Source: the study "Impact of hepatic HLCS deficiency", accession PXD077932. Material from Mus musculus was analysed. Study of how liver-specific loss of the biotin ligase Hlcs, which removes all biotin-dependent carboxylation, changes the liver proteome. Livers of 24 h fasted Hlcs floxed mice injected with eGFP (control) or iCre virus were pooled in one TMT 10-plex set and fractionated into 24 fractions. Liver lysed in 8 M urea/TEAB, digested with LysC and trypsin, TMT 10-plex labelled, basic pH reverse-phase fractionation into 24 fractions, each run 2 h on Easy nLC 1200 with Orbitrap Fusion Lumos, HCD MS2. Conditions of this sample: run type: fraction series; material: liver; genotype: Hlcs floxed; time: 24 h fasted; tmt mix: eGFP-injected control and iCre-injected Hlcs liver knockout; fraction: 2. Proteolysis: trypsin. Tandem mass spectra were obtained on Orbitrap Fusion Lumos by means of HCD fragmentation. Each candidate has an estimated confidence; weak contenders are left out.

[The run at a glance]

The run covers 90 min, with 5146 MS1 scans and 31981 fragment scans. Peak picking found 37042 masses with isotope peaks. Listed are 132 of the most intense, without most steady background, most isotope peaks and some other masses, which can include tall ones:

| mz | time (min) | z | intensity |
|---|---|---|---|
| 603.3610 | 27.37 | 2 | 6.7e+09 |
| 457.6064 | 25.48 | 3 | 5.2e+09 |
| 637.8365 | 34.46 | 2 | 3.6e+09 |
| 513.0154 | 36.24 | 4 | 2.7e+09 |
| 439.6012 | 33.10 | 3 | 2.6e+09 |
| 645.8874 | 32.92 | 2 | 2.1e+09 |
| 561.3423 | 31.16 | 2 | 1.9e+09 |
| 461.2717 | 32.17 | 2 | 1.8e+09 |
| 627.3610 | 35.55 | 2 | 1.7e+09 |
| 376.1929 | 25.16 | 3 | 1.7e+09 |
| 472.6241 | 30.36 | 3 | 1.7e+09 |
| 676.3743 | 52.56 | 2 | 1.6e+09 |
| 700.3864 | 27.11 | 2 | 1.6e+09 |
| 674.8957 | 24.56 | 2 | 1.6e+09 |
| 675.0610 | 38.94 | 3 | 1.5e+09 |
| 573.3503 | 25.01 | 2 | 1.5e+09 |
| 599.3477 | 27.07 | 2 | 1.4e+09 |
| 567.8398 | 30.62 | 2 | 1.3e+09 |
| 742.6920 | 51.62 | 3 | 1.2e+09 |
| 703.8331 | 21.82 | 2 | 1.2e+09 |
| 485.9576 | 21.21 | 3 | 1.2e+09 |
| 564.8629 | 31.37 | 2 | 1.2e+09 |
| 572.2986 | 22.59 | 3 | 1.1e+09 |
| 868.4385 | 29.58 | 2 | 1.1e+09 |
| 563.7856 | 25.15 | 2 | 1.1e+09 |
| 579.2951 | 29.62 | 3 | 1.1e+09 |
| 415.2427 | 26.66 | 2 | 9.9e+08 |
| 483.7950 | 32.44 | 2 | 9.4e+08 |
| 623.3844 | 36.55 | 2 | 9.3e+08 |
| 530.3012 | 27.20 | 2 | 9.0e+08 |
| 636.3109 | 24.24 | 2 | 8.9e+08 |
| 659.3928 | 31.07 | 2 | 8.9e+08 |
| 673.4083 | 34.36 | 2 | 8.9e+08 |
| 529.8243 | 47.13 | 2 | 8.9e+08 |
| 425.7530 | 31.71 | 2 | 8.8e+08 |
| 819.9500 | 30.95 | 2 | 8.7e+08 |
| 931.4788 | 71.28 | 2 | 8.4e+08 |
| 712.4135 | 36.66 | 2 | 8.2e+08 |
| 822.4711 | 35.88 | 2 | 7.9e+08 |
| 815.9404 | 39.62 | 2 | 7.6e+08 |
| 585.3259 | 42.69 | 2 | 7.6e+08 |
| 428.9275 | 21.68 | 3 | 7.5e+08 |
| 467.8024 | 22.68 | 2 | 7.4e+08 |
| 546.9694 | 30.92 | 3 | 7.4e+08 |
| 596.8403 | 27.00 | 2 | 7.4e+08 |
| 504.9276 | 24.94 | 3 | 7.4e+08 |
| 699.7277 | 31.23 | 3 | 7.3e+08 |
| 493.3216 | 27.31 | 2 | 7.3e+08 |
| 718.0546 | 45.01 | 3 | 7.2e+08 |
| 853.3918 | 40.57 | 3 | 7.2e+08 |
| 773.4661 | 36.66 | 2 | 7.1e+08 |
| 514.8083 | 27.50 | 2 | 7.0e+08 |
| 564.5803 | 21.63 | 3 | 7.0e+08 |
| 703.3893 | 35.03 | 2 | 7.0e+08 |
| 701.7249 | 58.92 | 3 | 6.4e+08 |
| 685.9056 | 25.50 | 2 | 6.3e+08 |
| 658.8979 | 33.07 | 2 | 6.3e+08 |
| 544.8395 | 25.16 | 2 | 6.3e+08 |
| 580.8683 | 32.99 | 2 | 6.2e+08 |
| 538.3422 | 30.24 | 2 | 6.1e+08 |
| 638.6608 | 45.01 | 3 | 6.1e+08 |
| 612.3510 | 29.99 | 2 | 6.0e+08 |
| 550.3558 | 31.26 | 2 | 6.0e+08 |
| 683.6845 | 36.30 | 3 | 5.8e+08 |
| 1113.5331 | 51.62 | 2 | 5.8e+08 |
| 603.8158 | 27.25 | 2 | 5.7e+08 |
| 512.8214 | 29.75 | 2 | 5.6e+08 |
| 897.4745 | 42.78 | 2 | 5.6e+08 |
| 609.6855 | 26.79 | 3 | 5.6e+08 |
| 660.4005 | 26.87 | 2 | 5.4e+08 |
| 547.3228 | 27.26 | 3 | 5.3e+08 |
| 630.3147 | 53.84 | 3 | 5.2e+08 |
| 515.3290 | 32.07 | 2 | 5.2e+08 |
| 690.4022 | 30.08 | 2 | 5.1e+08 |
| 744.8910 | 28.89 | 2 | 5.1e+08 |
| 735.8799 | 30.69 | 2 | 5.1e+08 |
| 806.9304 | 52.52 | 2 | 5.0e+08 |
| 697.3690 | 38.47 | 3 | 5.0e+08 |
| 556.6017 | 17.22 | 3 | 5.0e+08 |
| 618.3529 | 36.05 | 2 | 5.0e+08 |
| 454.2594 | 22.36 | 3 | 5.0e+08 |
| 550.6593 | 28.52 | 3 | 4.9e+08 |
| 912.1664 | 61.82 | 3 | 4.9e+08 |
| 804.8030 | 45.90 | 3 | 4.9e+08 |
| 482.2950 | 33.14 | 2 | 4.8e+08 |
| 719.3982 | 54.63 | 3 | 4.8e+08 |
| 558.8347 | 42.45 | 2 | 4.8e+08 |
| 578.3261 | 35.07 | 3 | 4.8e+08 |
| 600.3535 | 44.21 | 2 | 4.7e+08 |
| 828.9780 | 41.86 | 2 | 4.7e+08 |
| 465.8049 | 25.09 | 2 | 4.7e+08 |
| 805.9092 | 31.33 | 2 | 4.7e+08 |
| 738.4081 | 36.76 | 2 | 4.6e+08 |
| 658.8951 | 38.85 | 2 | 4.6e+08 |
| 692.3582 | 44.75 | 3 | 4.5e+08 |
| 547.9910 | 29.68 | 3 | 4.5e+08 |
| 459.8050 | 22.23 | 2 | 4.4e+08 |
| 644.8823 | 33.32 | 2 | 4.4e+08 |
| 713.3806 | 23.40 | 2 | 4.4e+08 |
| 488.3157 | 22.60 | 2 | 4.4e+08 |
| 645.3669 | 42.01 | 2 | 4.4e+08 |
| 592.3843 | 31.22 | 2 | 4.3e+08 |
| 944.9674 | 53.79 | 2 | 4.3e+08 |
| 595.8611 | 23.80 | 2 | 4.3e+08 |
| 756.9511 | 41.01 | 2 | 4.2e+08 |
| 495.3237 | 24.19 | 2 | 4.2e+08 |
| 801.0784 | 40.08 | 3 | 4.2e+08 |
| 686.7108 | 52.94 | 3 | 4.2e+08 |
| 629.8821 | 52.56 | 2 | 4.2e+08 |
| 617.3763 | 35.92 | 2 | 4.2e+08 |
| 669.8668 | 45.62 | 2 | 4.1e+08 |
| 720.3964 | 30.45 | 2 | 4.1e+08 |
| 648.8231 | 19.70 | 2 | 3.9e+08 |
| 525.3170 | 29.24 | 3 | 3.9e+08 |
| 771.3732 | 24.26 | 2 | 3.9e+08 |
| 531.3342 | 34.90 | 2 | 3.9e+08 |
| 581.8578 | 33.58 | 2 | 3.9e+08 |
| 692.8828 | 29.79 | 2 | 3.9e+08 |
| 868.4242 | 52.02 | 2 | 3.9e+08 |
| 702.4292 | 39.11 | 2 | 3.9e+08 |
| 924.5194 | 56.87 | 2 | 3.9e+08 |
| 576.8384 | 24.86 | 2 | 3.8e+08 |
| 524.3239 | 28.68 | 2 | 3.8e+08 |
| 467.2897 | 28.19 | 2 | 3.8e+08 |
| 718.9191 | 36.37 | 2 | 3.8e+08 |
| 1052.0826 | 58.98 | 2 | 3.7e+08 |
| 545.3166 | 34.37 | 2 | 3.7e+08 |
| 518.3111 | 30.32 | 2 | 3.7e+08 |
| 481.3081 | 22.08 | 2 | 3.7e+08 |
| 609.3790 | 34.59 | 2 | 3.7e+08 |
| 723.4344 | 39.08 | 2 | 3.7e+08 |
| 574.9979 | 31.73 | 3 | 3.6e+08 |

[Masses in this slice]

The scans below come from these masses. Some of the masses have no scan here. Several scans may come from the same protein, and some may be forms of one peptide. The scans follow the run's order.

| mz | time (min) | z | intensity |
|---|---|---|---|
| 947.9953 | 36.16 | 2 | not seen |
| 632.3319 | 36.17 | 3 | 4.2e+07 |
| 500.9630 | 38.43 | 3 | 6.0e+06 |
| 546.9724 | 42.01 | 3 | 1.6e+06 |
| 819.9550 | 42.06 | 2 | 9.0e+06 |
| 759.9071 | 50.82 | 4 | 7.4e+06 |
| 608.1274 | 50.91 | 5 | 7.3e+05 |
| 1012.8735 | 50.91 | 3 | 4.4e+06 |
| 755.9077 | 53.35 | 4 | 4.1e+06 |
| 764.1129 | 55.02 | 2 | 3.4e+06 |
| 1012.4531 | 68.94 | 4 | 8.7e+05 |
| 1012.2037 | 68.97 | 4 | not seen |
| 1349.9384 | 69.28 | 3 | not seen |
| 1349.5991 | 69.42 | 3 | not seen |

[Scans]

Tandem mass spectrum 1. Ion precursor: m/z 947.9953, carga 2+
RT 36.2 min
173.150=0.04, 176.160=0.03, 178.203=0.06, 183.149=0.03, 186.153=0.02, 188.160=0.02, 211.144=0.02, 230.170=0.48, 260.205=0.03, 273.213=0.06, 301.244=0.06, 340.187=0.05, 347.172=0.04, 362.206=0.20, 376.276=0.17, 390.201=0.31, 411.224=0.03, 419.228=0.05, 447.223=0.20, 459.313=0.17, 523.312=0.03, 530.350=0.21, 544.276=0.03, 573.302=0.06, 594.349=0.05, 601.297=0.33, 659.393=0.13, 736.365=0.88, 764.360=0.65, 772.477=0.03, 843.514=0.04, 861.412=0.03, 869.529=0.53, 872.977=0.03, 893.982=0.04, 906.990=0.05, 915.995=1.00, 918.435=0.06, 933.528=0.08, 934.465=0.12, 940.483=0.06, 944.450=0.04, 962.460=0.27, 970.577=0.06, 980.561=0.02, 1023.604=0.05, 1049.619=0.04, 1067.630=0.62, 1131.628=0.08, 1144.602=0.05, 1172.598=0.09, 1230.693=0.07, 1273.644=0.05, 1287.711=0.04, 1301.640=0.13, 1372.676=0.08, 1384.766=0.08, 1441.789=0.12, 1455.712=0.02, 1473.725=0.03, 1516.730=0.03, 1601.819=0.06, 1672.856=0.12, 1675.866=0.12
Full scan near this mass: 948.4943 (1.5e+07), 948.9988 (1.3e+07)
Potential peptides:
1. (+229.16)-C(+57.02)GPGYPTPLEAM(+15.99)K(+229.16), probability 99%
Fragment assignments:
173.150=0.04 ?, 176.160=0.03 ?, 178.203=0.06 ?, 183.149=0.03 ?, 186.153=0.02 ?, 188.160=0.02 ?, 211.144=0.02 ?, 230.170=0.48 intact tag, 260.205=0.03 ?, 273.213=0.06 ?, 301.244=0.06 ?, 340.187=0.05 internal PLE, 347.172=0.04 ?, 362.206=0.20 a1, 376.276=0.17 y1, 390.201=0.31 b1, 411.224=0.03 internal PLEA, 419.228=0.05 a2, 447.223=0.20 b2, 459.313=0.17 y2-CH4SO, 523.312=0.03 y2, 530.350=0.21 y3-CH4SO, 544.276=0.03 b3, 573.302=0.06 a4, 594.349=0.05 y3, 601.297=0.33 b4, 659.393=0.13 y4-CH4SO, 736.365=0.88 a5, 764.360=0.65 b5, 772.477=0.03 y5-CH4SO, 843.514=0.04 ?, 861.412=0.03 b6, 869.529=0.53 y6-CH4SO, 872.977=0.03 ?, 893.982=0.04 ?, 906.990=0.05 ?, 915.995=1.00 parent-CH4SO²⁺, 918.435=0.06 ?, 933.528=0.08 y6, 934.465=0.12 a7, 940.483=0.06 ?, 944.450=0.04 b7-H2O, 962.460=0.27 b7, 970.577=0.06 y7-CH4SO, 980.561=0.02 ?, 1023.604=0.05 ?, 1049.619=0.04 ?, 1067.630=0.62 y8-CH4SO, 1131.628=0.08 y8, 1144.602=0.05 a9, 1172.598=0.09 b9, 1230.693=0.07 y9-CH4SO, 1273.644=0.05 a10, 1287.711=0.04 y10-CH4SO, 1301.640=0.13 b10, 1372.676=0.08 b11, 1384.766=0.08 y11-CH4SO, 1441.789=0.12 y12-CH4SO, 1455.712=0.02 b12-CH4SO, 1473.725=0.03 ?, 1516.730=0.03 ?, 1601.819=0.06 ?, 1672.856=0.12 ?, 1675.866=0.12 ?

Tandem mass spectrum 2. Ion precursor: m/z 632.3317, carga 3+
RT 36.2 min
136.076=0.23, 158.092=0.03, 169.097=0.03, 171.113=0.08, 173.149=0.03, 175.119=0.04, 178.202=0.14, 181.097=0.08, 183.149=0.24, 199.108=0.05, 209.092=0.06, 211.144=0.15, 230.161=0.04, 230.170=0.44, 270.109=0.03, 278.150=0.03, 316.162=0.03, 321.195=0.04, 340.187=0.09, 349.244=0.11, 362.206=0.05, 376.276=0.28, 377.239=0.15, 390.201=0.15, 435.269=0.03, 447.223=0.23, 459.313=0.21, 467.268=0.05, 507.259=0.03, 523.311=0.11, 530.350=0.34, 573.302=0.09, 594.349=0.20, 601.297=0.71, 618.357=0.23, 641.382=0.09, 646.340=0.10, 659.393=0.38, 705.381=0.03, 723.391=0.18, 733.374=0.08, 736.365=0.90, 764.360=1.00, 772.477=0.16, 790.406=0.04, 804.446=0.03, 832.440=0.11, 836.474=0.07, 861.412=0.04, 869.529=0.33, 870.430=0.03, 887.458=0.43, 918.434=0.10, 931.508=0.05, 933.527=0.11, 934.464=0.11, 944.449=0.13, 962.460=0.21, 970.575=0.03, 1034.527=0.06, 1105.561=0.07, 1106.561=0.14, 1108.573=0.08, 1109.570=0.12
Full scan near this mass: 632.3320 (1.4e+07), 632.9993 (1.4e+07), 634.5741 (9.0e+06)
Same neutral mass as scan 1, in a different charge state and at about the same time. Recurring here: scan 1's b4, b5, b6, b7, y1, y2, y3 and y6.
Potential peptides:
1. (+229.16)-C(+57.02)GPGYPTPLEAM(+15.99)K(+229.16), probability 99%
Fragment assignments:
136.076=0.23 imm Y, 158.092=0.03 ?, 169.097=0.03 ?, 171.113=0.08 ?, 173.149=0.03 ?, 175.119=0.04 ?, 178.202=0.14 ?, 181.097=0.08 ?, 183.149=0.24 ?, 199.108=0.05 ?, 209.092=0.06 ?, 211.144=0.15 ?, 230.161=0.04 ?, 230.170=0.44 intact tag, 270.109=0.03 ?, 278.150=0.03 ?, 316.162=0.03 ?, 321.195=0.04 ?, 340.187=0.09 internal PLE, 349.244=0.11 ?, 362.206=0.05 ?, 376.276=0.28 y1, 377.239=0.15 ?, 390.201=0.15 b1, 435.269=0.03 y6-CH4SO²⁺, 447.223=0.23 b2, 459.313=0.21 y2-CH4SO, 467.268=0.05 y6²⁺, 507.259=0.03 ?, 523.311=0.11 y2, 530.350=0.34 y3-CH4SO, 573.302=0.09 a4, 594.349=0.20 y3, 601.297=0.71 b4, 618.357=0.23 ?, 641.382=0.09 ?, 646.340=0.10 ?, 659.393=0.38 y4-CH4SO, 705.381=0.03 y4-H2O, 723.391=0.18 y4, 733.374=0.08 ?, 736.365=0.90 a5, 764.360=1.00 b5, 772.477=0.16 y5-CH4SO, 790.406=0.04 ?, 804.446=0.03 ?, 832.440=0.11 ?, 836.474=0.07 y5, 861.412=0.04 b6, 869.529=0.33 y6-CH4SO, 870.430=0.03 ?, 887.458=0.43 ?, 918.434=0.10 ?, 931.508=0.05 ?, 933.527=0.11 y6, 934.464=0.11 a7, 944.449=0.13 b7-H2O, 962.460=0.21 b7, 970.575=0.03 y7-CH4SO, 1034.527=0.06 ?, 1105.561=0.07 ?, 1106.561=0.14 ?, 1108.573=0.08 ?, 1109.570=0.12 ?

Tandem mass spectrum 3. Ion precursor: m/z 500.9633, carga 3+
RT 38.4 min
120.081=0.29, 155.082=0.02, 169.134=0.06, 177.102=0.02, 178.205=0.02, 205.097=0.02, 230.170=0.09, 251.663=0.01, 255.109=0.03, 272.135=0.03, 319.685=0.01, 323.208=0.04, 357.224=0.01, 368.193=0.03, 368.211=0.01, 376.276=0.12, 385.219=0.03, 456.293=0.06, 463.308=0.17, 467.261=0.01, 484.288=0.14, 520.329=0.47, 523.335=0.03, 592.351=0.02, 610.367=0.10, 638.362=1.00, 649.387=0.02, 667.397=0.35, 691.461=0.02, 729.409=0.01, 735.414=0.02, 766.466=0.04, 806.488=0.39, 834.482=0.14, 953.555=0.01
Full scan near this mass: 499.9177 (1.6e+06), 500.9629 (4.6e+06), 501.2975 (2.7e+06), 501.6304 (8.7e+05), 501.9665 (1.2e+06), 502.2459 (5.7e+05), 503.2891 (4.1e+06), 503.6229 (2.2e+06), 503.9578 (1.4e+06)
Potential peptides:
1. DRLVPGPVFGSK(+229.16), probability 99%
Fragment assignments:
120.081=0.29 imm F, 155.082=0.02 internal PG, 169.134=0.06 ?, 177.102=0.02 internal FG-CO, 178.205=0.02 ?, 205.097=0.02 internal FG, 230.170=0.09 intact tag, 251.663=0.01 y3-H2O²⁺, 255.109=0.03 b2-NH3, 272.135=0.03 b2, 319.685=0.01 b6²⁺, 323.208=0.04 ?, 357.224=0.01 a3, 368.193=0.03 b3-NH3, 368.211=0.01 b7²⁺, 376.276=0.12 y1, 385.219=0.03 b3, 456.293=0.06 a4, 463.308=0.17 y2, 467.261=0.01 b4-NH3, 484.288=0.14 b4, 520.329=0.47 y3, 523.335=0.03 ?, 592.351=0.02 ?, 610.367=0.10 a6, 638.362=1.00 b6, 649.387=0.02 y4-H2O, 667.397=0.35 y4, 691.461=0.02 ?, 729.409=0.01 ?, 735.414=0.02 b7, 766.466=0.04 y5, 806.488=0.39 a8, 834.482=0.14 b8, 953.555=0.01 ?

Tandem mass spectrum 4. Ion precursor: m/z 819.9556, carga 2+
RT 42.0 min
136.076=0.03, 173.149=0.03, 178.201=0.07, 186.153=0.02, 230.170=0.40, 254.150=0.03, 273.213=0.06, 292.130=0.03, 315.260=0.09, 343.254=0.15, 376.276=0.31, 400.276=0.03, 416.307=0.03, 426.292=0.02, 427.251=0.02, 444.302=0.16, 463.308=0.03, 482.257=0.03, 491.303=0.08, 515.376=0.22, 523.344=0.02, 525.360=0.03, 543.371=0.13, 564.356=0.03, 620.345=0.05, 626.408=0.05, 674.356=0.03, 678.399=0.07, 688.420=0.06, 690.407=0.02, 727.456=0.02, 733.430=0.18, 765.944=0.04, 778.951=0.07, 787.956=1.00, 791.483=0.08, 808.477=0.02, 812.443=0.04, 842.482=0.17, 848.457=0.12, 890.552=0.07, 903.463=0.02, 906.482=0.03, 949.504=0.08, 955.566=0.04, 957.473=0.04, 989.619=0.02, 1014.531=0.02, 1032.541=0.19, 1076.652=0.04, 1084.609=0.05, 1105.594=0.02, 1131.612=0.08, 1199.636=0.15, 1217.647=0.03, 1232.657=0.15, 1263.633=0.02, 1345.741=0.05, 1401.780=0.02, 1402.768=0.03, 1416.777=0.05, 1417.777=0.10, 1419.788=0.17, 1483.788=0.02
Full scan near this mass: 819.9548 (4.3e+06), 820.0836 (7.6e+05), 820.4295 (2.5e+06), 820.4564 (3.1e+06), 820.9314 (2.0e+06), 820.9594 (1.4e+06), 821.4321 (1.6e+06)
Potential peptides:
1. (+229.16)-LTVM(+15.99)TDLEDK(+229.16), probability 99%
Fragment assignments:
136.076=0.03 ?, 173.149=0.03 ?, 178.201=0.07 ?, 186.153=0.02 ?, 230.170=0.40 intact tag, 254.150=0.03 ?, 273.213=0.06 ?, 292.130=0.03 ?, 315.260=0.09 a1, 343.254=0.15 b1, 376.276=0.31 y1, 400.276=0.03 ?, 416.307=0.03 a2, 426.292=0.02 b2-H2O, 427.251=0.02 ?, 444.302=0.16 b2, 463.308=0.03 ?, 482.257=0.03 ?, 491.303=0.08 y2, 515.376=0.22 a3, 523.344=0.02 ?, 525.360=0.03 b3-H2O, 543.371=0.13 b3, 564.356=0.03 ?, 620.345=0.05 y3, 626.408=0.05 b4-CH4SO, 674.356=0.03 ?, 678.399=0.07 ?, 688.420=0.06 ?, 690.407=0.02 b4, 727.456=0.02 b5-CH4SO, 733.430=0.18 y4, 765.944=0.04 ?, 778.951=0.07 ?, 787.956=1.00 parent-CH4SO²⁺, 791.483=0.08 ?, 808.477=0.02 ?, 812.443=0.04 ?, 842.482=0.17 b6-CH4SO, 848.457=0.12 y5, 890.552=0.07 ?, 903.463=0.02 ?, 906.482=0.03 b6, 949.504=0.08 y6, 955.566=0.04 b7-CH4SO, 957.473=0.04 ?, 989.619=0.02 ?, 1014.531=0.02 ?, 1032.541=0.19 y7-CH4SO, 1076.652=0.04 ?, 1084.609=0.05 b8-CH4SO, 1105.594=0.02 ?, 1131.612=0.08 y8-CH4SO, 1199.636=0.15 b9-CH4SO, 1217.647=0.03 ?, 1232.657=0.15 y9-CH4SO, 1263.633=0.02 b9, 1345.741=0.05 ?, 1401.780=0.02 ?, 1402.768=0.03 ?, 1416.777=0.05 ?, 1417.777=0.10 ?, 1419.788=0.17 ?, 1483.788=0.02 ?

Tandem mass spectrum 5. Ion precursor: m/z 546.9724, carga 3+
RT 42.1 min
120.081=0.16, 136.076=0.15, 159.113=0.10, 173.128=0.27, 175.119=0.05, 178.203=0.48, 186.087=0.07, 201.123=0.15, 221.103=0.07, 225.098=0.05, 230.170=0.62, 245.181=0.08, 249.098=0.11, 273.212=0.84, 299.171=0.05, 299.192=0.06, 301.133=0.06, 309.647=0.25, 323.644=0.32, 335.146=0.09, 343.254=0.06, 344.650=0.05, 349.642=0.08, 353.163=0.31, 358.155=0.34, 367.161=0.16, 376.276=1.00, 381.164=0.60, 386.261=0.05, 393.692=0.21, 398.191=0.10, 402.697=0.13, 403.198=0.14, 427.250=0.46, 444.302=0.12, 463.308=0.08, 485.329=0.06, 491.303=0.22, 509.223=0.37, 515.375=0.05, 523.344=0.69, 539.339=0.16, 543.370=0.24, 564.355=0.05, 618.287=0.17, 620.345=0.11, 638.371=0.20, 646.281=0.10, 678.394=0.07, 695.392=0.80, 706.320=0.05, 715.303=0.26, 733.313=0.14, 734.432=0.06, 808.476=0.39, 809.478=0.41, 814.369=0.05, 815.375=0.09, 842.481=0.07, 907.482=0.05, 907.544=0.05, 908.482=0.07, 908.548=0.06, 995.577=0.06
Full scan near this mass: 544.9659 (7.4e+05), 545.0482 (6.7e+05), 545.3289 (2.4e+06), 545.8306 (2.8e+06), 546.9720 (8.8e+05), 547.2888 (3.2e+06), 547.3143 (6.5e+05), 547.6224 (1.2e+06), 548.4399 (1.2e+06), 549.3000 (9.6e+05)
The same neutral mass as scan 4, in a different charge state and at about the same time. Shared peaks include that scan's b1, b2, b3, y1, y2 and y3.
Potential peptides:
1. (+229.16)-LTVM(+15.99)TDLEDK(+229.16), probability 90%
Fragment assignments:
120.081=0.16 ?, 136.076=0.15 ?, 159.113=0.10 ?, 173.128=0.27 ?, 175.119=0.05 ?, 178.203=0.48 ?, 186.087=0.07 ?, 201.123=0.15 ?, 221.103=0.07 ?, 225.098=0.05 ?, 230.170=0.62 intact tag, 245.181=0.08 ?, 249.098=0.11 ?, 273.212=0.84 ?, 299.171=0.05 ?, 299.192=0.06 ?, 301.133=0.06 ?, 309.647=0.25 ?, 323.644=0.32 ?, 335.146=0.09 ?, 343.254=0.06 b1, 344.650=0.05 ?, 349.642=0.08 ?, 353.163=0.31 ?, 358.155=0.34 ?, 367.161=0.16 ?, 376.276=1.00 y1, 381.164=0.60 ?, 386.261=0.05 ?, 393.692=0.21 ?, 398.191=0.10 ?, 402.697=0.13 ?, 403.198=0.14 ?, 427.250=0.46 ?, 444.302=0.12 b2, 463.308=0.08 ?, 485.329=0.06 ?, 491.303=0.22 y2, 509.223=0.37 ?, 515.375=0.05 a3, 523.344=0.69 ?, 539.339=0.16 ?, 543.370=0.24 b3, 564.355=0.05 ?, 618.287=0.17 ?, 620.345=0.11 y3, 638.371=0.20 ?, 646.281=0.10 ?, 678.394=0.07 ?, 695.392=0.80 ?, 706.320=0.05 ?, 715.303=0.26 ?, 733.313=0.14 ?, 734.432=0.06 ?, 808.476=0.39 ?, 809.478=0.41 ?, 814.369=0.05 ?, 815.375=0.09 ?, 842.481=0.07 b6-CH4SO, 907.482=0.05 ?, 907.544=0.05 ?, 908.482=0.07 ?, 908.548=0.06 ?, 995.577=0.06 ?

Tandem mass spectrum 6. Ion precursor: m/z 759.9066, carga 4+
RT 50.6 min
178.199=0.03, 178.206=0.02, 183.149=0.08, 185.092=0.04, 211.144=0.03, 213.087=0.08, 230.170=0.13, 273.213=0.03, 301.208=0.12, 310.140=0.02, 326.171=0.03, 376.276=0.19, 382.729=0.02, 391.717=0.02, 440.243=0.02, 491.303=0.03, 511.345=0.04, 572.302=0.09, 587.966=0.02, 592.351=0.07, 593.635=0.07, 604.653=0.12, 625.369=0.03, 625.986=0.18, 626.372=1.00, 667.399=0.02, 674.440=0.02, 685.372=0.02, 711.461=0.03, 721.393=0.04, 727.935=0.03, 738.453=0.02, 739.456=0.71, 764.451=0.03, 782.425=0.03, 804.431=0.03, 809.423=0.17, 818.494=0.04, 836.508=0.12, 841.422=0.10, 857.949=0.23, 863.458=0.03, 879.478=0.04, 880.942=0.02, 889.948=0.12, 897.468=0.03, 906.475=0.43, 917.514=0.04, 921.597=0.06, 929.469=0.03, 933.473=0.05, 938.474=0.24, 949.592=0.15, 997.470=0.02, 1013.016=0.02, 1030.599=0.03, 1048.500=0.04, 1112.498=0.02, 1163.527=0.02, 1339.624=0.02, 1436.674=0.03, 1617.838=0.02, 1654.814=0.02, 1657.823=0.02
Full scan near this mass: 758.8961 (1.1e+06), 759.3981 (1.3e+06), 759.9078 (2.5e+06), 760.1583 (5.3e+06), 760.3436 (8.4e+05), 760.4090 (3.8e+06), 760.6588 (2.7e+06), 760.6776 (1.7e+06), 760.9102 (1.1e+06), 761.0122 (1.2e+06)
Potential peptides:
1. (+229.16)-APLDIPIPDPPPK(+229.16)DDEM(+15.99)ETDK(+229.16), probability 99%
Fragment assignments:
178.199=0.03 ?, 178.206=0.02 ?, 183.149=0.08 internal PL-CO, 185.092=0.04 internal PD-CO, 211.144=0.03 internal PL, 213.087=0.08 internal PD, 230.170=0.13 intact tag, 273.213=0.03 a1, 301.208=0.12 b1, 310.140=0.02 internal PDP, 326.171=0.03 internal PLD, 376.276=0.19 y1, 382.729=0.02 ?, 391.717=0.02 ?, 440.243=0.02 ?, 491.303=0.03 y2, 511.345=0.04 b3, 572.302=0.09 ?, 587.966=0.02 ?, 592.351=0.07 y3, 593.635=0.07 y11³⁺, 604.653=0.12 ?, 625.369=0.03 ?, 625.986=0.18 y12³⁺, 626.372=1.00 b4, 667.399=0.02 internal PPK(+229.16)D, 674.440=0.02 ?, 685.372=0.02 internal PK(+229.16)DD, 711.461=0.03 a5, 721.393=0.04 y4, 727.935=0.03 ?, 738.453=0.02 ?, 739.456=0.71 b5, 764.451=0.03 internal PPPK(+229.16)D, 782.425=0.03 internal PPK(+229.16)DD, 804.431=0.03 y5-CH4SO, 809.423=0.17 y10-CH4SO²⁺, 818.494=0.04 b6-H2O, 836.508=0.12 b6, 841.422=0.10 y10²⁺, 857.949=0.23 y11-CH4SO²⁺, 863.458=0.03 ?, 879.478=0.04 internal PPPK(+229.16)DD, 880.942=0.02 y11-H2O²⁺, 889.948=0.12 y11²⁺, 897.468=0.03 ?, 906.475=0.43 y12-CH4SO²⁺, 917.514=0.04 ?, 921.597=0.06 a7, 929.469=0.03 y12-H2O²⁺, 933.473=0.05 y6-CH4SO, 938.474=0.24 y12²⁺, 949.592=0.15 b7, 997.470=0.02 y6, 1013.016=0.02 ?, 1030.599=0.03 ?, 1048.500=0.04 y7-CH4SO, 1112.498=0.02 y7, 1163.527=0.02 y8-CH4SO, 1339.624=0.02 ?, 1436.674=0.03 ?, 1617.838=0.02 y10-CH4SO, 1654.814=0.02 ?, 1657.823=0.02 ?

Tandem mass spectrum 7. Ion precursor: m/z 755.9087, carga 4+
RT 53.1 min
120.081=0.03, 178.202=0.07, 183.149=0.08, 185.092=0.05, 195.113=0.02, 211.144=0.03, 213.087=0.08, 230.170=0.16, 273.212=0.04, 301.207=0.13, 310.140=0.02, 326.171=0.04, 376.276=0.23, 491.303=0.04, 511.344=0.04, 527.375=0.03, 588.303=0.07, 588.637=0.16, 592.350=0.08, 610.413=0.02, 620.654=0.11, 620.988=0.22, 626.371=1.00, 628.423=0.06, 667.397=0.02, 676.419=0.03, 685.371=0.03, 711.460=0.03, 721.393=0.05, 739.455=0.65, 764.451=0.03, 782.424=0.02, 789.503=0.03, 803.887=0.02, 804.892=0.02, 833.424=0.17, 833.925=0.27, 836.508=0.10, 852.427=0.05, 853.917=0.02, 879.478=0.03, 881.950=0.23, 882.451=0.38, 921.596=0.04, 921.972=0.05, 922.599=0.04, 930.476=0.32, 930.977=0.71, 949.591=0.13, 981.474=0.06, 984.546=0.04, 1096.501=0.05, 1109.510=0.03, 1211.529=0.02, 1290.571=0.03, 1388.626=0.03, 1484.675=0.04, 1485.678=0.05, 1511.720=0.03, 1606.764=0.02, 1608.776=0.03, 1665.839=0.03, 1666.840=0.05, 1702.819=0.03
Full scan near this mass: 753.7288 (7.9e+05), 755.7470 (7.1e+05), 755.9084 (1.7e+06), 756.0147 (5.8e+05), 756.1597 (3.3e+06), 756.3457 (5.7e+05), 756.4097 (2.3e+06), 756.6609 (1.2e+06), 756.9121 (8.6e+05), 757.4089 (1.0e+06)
Relative to scan 6, the neutral mass is about 15.99 Da lighter. Recurring here: that scan's b4, b5, b6, b7, y1, y2, y3 and y4. Shifted by that mass, divided by the ion's charge: scan 6's y6 to 981.474, y7 to 1096.501, y10²⁺ to 833.424, y11²⁺ to 881.950, y11³⁺ to 588.303.
Potential peptides:
1. (+229.16)-APLDIPIPDPPPK(+229.16)DDEMETDK(+229.16), probability 99%
Fragment assignments:
120.081=0.03 ?, 178.202=0.07 ?, 183.149=0.08 internal PL-CO, 185.092=0.05 internal PD-CO, 195.113=0.02 internal PP, 211.144=0.03 internal PL, 213.087=0.08 internal PD, 230.170=0.16 intact tag, 273.212=0.04 a1, 301.207=0.13 b1, 310.140=0.02 internal PDP, 326.171=0.04 internal PLD, 376.276=0.23 y1, 491.303=0.04 y2, 511.344=0.04 b3, 527.375=0.03 ?, 588.303=0.07 y11³⁺, 588.637=0.16 ?, 592.350=0.08 y3, 610.413=0.02 ?, 620.654=0.11 y12³⁺, 620.988=0.22 y12³⁺ isotope, 626.371=1.00 b4, 628.423=0.06 ?, 667.397=0.02 internal PPK(+229.16)D, 676.419=0.03 ?, 685.371=0.03 internal PK(+229.16)DD, 711.460=0.03 a5, 721.393=0.05 y4, 739.455=0.65 b5, 764.451=0.03 internal PPPK(+229.16)D, 782.424=0.02 internal PPK(+229.16)DD, 789.503=0.03 ?, 803.887=0.02 ?, 804.892=0.02 ?, 833.424=0.17 y10²⁺, 833.925=0.27 y10²⁺ isotope, 836.508=0.10 b6, 852.427=0.05 y5, 853.917=0.02 ?, 879.478=0.03 internal PPPK(+229.16)DD, 881.950=0.23 y11²⁺, 882.451=0.38 y11²⁺ isotope, 921.596=0.04 a7, 921.972=0.05 ?, 922.599=0.04 a7 isotope, 930.476=0.32 y12²⁺, 930.977=0.71 y12²⁺ isotope, 949.591=0.13 b7, 981.474=0.06 y6, 984.546=0.04 ?, 1096.501=0.05 y7, 1109.510=0.03 ?, 1211.529=0.02 y8, 1290.571=0.03 ?, 1388.626=0.03 ?, 1484.675=0.04 ?, 1485.678=0.05 ?, 1511.720=0.03 ?, 1606.764=0.02 ?, 1608.776=0.03 ?, 1665.839=0.03 y10, 1666.840=0.05 y10 isotope, 1702.819=0.03 ?

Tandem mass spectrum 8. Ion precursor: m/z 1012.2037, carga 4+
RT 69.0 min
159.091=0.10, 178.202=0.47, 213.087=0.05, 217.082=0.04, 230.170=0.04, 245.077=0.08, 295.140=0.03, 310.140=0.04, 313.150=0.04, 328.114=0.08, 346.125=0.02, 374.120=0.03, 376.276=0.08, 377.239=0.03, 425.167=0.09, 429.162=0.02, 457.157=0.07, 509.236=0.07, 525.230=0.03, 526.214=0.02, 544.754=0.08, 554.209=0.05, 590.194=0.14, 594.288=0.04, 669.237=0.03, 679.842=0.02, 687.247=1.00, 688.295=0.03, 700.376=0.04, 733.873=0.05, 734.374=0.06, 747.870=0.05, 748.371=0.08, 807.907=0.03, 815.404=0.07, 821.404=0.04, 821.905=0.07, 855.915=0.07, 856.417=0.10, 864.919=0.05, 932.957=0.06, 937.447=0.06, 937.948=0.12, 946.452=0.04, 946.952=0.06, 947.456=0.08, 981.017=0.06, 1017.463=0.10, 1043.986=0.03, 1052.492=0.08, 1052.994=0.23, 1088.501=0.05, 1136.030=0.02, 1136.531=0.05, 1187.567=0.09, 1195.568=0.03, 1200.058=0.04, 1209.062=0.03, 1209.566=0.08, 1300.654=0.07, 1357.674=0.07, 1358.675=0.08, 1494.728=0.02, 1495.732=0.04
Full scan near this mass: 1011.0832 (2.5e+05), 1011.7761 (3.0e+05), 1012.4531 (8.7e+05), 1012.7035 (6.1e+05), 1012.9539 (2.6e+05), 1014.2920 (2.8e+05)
Potential peptides:
1. (+229.16)-FWHDSDAVLGHFSYPDPSQWTDEELGIPPDDED, probability 90%
Fragment assignments:
159.091=0.10 imm W, 178.202=0.47 ?, 213.087=0.05 internal PD, 217.082=0.04 internal TD, 230.170=0.04 intact tag, 245.077=0.08 y2-H2O, 295.140=0.03 internal PSQ-H2O, 310.140=0.04 internal PDP, 313.150=0.04 internal PSQ, 328.114=0.08 internal PDD, 346.125=0.02 internal TDE, 374.120=0.03 internal DEE, 376.276=0.08 ?, 377.239=0.03 b1, 425.167=0.09 internal PPDD, 429.162=0.02 ?, 457.157=0.07 internal PDDE, 509.236=0.07 b6²⁺, 525.230=0.03 internal PDPSQ, 526.214=0.02 ?, 544.754=0.08 b7²⁺, 554.209=0.05 internal PPDDE, 590.194=0.14 y5, 594.288=0.04 b8²⁺, 669.237=0.03 y6-H2O, 679.842=0.02 ?, 687.247=1.00 y6, 688.295=0.03 ?, 700.376=0.04 b3, 733.873=0.05 ?, 734.374=0.06 ?, 747.870=0.05 b11²⁺, 748.371=0.08 b11²⁺ isotope, 807.907=0.03 ?, 815.404=0.07 b4, 821.404=0.04 b12²⁺, 821.905=0.07 b12²⁺ isotope, 855.915=0.07 b13-H2O²⁺, 856.417=0.10 b13-H2O²⁺ isotope, 864.919=0.05 b13²⁺, 932.957=0.06 ?, 937.447=0.06 b14-H2O²⁺, 937.948=0.12 b14-H2O²⁺ isotope, 946.452=0.04 b14²⁺, 946.952=0.06 b14²⁺ isotope, 947.456=0.08 b14²⁺ 2nd isotope, 981.017=0.06 ?, 1017.463=0.10 b6, 1043.986=0.03 ?, 1052.492=0.08 b16²⁺, 1052.994=0.23 ?, 1088.501=0.05 b7, 1136.030=0.02 ?, 1136.531=0.05 ?, 1187.567=0.09 b8, 1195.568=0.03 ?, 1200.058=0.04 b19-NH3²⁺, 1209.062=0.03 ?, 1209.566=0.08 ?, 1300.654=0.07 b9, 1357.674=0.07 b10, 1358.675=0.08 b10 isotope, 1494.728=0.02 b11, 1495.732=0.04 b11 isotope

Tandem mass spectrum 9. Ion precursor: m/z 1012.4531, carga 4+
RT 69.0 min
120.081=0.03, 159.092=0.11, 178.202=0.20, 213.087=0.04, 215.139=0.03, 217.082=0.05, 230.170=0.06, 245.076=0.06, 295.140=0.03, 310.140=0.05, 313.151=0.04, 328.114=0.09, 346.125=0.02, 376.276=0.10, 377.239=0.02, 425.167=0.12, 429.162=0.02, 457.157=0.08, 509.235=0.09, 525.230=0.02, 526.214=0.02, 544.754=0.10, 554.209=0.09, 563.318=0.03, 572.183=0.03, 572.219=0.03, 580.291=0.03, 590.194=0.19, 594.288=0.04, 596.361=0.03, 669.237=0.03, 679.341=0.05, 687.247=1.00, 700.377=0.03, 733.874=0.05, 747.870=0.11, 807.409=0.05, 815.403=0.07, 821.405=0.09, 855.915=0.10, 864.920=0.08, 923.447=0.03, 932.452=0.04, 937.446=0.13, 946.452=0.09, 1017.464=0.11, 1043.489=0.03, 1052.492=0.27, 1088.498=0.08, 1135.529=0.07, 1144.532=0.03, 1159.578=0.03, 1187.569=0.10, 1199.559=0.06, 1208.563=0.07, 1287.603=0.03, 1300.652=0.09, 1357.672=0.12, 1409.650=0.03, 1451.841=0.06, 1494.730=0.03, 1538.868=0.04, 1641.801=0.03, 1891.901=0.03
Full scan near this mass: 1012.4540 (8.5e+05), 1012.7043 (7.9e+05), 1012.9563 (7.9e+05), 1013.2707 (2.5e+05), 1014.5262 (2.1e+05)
Potential peptides:
1. (+229.16)-FWHDSDAVLGHFSYPDPSQWTDEELGIPPDDED via the M+1 peak, probability 99%
Fragment assignments:
120.081=0.03 imm F, 159.092=0.11 imm W, 178.202=0.20 ?, 213.087=0.04 internal PD, 215.139=0.03 ?, 217.082=0.05 internal TD, 230.170=0.06 intact tag, 245.076=0.06 y2-H2O, 295.140=0.03 internal PSQ-H2O, 310.140=0.05 internal PDP, 313.151=0.04 internal PSQ, 328.114=0.09 internal PDD, 346.125=0.02 internal TDE, 376.276=0.10 ?, 377.239=0.02 b1, 425.167=0.12 internal PPDD, 429.162=0.02 ?, 457.157=0.08 internal PDDE, 509.235=0.09 b6²⁺, 525.230=0.02 internal PDPSQ, 526.214=0.02 ?, 544.754=0.10 b7²⁺, 554.209=0.09 internal PPDDE, 563.318=0.03 b2, 572.183=0.03 y5-H2O, 572.219=0.03 ?, 580.291=0.03 ?, 590.194=0.19 y5, 594.288=0.04 b8²⁺, 596.361=0.03 ?, 669.237=0.03 y6-H2O, 679.341=0.05 b10²⁺, 687.247=1.00 y6, 700.377=0.03 b3, 733.874=0.05 ?, 747.870=0.11 b11²⁺, 807.409=0.05 ?, 815.403=0.07 b4, 821.405=0.09 b12²⁺, 855.915=0.10 b13-H2O²⁺, 864.920=0.08 b13²⁺, 923.447=0.03 ?, 932.452=0.04 ?, 937.446=0.13 b14-H2O²⁺, 946.452=0.09 b14²⁺, 1017.464=0.11 b6, 1043.489=0.03 b16-H2O²⁺, 1052.492=0.27 b16²⁺, 1088.498=0.08 b7, 1135.529=0.07 b18-H2O²⁺, 1144.532=0.03 b18²⁺, 1159.578=0.03 a8, 1187.569=0.10 b8, 1199.559=0.06 b19-H2O²⁺, 1208.563=0.07 b19²⁺, 1287.603=0.03 ?, 1300.652=0.09 b9, 1357.672=0.12 b10, 1409.650=0.03 b22²⁺, 1451.841=0.06 ?, 1494.730=0.03 b11, 1538.868=0.04 ?, 1641.801=0.03 b12, 1891.901=0.03 b14

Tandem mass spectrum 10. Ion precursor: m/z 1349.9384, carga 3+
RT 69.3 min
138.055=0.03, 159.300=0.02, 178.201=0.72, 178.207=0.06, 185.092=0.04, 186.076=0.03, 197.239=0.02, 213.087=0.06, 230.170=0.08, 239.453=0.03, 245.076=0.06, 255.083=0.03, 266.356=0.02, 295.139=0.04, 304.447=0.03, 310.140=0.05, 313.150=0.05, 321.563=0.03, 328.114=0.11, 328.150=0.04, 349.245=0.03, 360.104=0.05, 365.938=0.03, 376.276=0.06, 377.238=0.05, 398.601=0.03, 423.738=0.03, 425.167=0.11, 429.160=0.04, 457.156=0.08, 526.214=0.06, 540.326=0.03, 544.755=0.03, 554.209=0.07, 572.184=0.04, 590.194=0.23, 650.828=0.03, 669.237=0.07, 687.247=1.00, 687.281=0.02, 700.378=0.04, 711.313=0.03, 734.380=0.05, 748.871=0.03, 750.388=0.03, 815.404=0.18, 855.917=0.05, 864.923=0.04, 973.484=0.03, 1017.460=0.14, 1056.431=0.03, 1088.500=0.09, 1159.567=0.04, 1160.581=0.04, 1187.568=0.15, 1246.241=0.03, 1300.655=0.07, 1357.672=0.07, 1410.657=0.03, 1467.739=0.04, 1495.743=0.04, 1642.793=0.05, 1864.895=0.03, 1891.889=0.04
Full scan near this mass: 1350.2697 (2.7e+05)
Potential peptides:
1. (+229.16)-FWHDSDAVLGHFSYPDPSQWTDEELGIPPDDED via the M+2 peak, probability 90%
Fragment assignments:
138.055=0.03 ?, 159.300=0.02 ?, 178.201=0.72 ?, 178.207=0.06 ?, 185.092=0.04 internal PS, 186.076=0.03 ?, 197.239=0.02 ?, 213.087=0.06 internal PD, 230.170=0.08 intact tag, 239.453=0.03 ?, 245.076=0.06 y2-H2O, 255.083=0.03 ?, 266.356=0.02 ?, 295.139=0.04 internal PSQ-H2O, 304.447=0.03 ?, 310.140=0.05 internal PDP, 313.150=0.05 internal PSQ, 321.563=0.03 ?, 328.114=0.11 internal PDD, 328.150=0.04 ?, 349.245=0.03 a1, 360.104=0.05 y3-H2O, 365.938=0.03 ?, 376.276=0.06 ?, 377.238=0.05 b1, 398.601=0.03 ?, 423.738=0.03 ?, 425.167=0.11 internal PPDD, 429.160=0.04 ?, 457.156=0.08 internal PDDE, 526.214=0.06 ?, 540.326=0.03 ?, 544.755=0.03 b7²⁺, 554.209=0.07 internal PPDDE, 572.184=0.04 y5-H2O, 590.194=0.23 y5, 650.828=0.03 b9²⁺, 669.237=0.07 y6-H2O, 687.247=1.00 y6, 687.281=0.02 ?, 700.378=0.04 b3, 711.313=0.03 internal PDPSQW, 734.380=0.05 ?, 748.871=0.03 ?, 750.388=0.03 ?, 815.404=0.18 b4, 855.917=0.05 b13-H2O²⁺, 864.923=0.04 b13²⁺, 973.484=0.03 ?, 1017.460=0.14 b6, 1056.431=0.03 ?, 1088.500=0.09 b7, 1159.567=0.04 a8, 1160.581=0.04 a8 isotope, 1187.568=0.15 b8, 1246.241=0.03 ?, 1300.655=0.07 b9, 1357.672=0.07 b10, 1410.657=0.03 ?, 1467.739=0.04 ?, 1495.743=0.04 ?, 1642.793=0.05 ?, 1864.895=0.03 ?, 1891.889=0.04 b14

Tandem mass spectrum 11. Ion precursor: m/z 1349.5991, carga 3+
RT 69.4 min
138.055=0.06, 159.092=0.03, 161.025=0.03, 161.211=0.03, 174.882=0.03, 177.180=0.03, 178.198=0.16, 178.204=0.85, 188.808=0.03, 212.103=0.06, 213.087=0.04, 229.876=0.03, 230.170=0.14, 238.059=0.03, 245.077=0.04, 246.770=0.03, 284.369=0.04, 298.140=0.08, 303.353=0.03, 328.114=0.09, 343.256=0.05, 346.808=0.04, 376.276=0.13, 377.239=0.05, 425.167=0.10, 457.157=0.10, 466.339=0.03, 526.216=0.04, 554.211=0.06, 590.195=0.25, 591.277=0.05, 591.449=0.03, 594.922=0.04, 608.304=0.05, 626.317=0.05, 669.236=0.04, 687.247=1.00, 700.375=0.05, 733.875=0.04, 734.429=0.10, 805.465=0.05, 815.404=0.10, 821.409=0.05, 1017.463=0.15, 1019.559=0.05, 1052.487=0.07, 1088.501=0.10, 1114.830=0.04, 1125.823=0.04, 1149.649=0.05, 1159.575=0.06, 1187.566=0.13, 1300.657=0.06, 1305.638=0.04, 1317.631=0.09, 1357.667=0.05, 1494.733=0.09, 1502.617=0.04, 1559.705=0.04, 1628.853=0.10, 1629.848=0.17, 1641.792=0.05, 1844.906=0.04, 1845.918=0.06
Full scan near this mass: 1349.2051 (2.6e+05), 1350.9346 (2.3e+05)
Potential peptides:
1. (+229.16)-FWHDSDAVLGHFSYPDPSQWTDEELGIPPDDED via the M+1 peak, probability 80%
2. (+229.16)-FWHDSDAVLGHFSYPDPSQ(+0.98)WTDEELGIPPDDED, probability 10%
Deamidation and a 13C precursor both add about 1 Da.
Fragment assignments (first sequence):
138.055=0.06 ?, 159.092=0.03 imm W, 161.025=0.03 ?, 161.211=0.03 ?, 174.882=0.03 ?, 177.180=0.03 ?, 178.198=0.16 ?, 178.204=0.85 ?, 188.808=0.03 ?, 212.103=0.06 ?, 213.087=0.04 ?, 229.876=0.03 ?, 230.170=0.14 intact tag, 238.059=0.03 ?, 245.077=0.04 y2-H2O, 246.770=0.03 ?, 284.369=0.04 ?, 298.140=0.08 ?, 303.353=0.03 ?, 328.114=0.09 internal PDD, 343.256=0.05 ?, 346.808=0.04 ?, 376.276=0.13 ?, 377.239=0.05 b1, 425.167=0.10 internal PPDD, 457.157=0.10 internal PDDE, 466.339=0.03 ?, 526.216=0.04 ?, 554.211=0.06 internal PPDDE, 590.195=0.25 y5, 591.277=0.05 ?, 591.449=0.03 ?, 594.922=0.04 ?, 608.304=0.05 ?, 626.317=0.05 ?, 669.236=0.04 y6-H2O, 687.247=1.00 y6, 700.375=0.05 b3, 733.875=0.04 ?, 734.429=0.10 ?, 805.465=0.05 ?, 815.404=0.10 b4, 821.409=0.05 b12²⁺, 1017.463=0.15 b6, 1019.559=0.05 ?, 1052.487=0.07 b16²⁺, 1088.501=0.10 b7, 1114.830=0.04 ?, 1125.823=0.04 ?, 1149.649=0.05 ?, 1159.575=0.06 a8, 1187.566=0.13 b8, 1300.657=0.06 b9, 1305.638=0.04 ?, 1317.631=0.09 ?, 1357.667=0.05 b10, 1494.733=0.09 b11, 1502.617=0.04 ?, 1559.705=0.04 ?, 1628.853=0.10 ?, 1629.848=0.17 ?, 1641.792=0.05 b12, 1844.906=0.04 ?, 1845.918=0.06 ?

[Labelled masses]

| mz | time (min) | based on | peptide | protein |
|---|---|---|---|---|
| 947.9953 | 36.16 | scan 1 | (+229.16)-C(+57.02)GPGYPTPLEAM(+15.99)K(+229.16) | Selenbp2 |
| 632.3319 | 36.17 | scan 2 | (+229.16)-C(+57.02)GPGYPTPLEAM(+15.99)K(+229.16) | Selenbp2 |
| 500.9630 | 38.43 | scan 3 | DRLVPGPVFGSK(+229.16) | Lman2 |
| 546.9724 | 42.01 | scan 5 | (+229.16)-LTVM(+15.99)TDLEDK(+229.16) | Lman2 |
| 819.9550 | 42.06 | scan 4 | (+229.16)-LTVM(+15.99)TDLEDK(+229.16) | Lman2 |
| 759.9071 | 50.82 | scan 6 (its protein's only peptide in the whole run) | (+229.16)-APLDIPIPDPPPK(+229.16)DDEM(+15.99)ETDK(+229.16) | Psme2 (rests on one peptide) |
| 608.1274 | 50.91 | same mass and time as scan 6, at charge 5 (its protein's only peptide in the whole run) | (+229.16)-APLDIPIPDPPPK(+229.16)DDEM(+15.99)ETDK(+229.16) | Psme2 (rests on one peptide) |
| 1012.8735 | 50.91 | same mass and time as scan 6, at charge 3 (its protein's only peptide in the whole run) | (+229.16)-APLDIPIPDPPPK(+229.16)DDEM(+15.99)ETDK(+229.16) | Psme2 (rests on one peptide) |
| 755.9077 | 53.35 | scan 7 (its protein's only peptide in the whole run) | (+229.16)-APLDIPIPDPPPK(+229.16)DDEMETDK(+229.16) | Psme2 (rests on one peptide) |
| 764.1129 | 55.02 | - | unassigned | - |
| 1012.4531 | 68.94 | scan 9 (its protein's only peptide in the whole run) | (+229.16)-FWHDSDAVLGHFSYPDPSQWTDEELGIPPDDED via the M+1 peak | Ndufb2 (rests on one peptide) |
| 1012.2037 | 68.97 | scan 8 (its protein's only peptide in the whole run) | (+229.16)-FWHDSDAVLGHFSYPDPSQWTDEELGIPPDDED | Ndufb2 (rests on one peptide) |
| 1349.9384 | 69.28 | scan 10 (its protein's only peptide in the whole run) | (+229.16)-FWHDSDAVLGHFSYPDPSQWTDEELGIPPDDED via the M+2 peak | Ndufb2 (rests on one peptide) |
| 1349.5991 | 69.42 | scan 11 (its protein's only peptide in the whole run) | (+229.16)-FWHDSDAVLGHFSYPDPSQWTDEELGIPPDDED via the M+1 peak (uncertain) | Ndufb2 (rests on one peptide) |

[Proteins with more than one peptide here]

- Scans 3, 4 and 5: 2 peptides of Vesicular integral-membrane protein VIP36 (Lman2, Q9DBH5). These scans cover residues 142-153 and 226-235 of its 358 residues.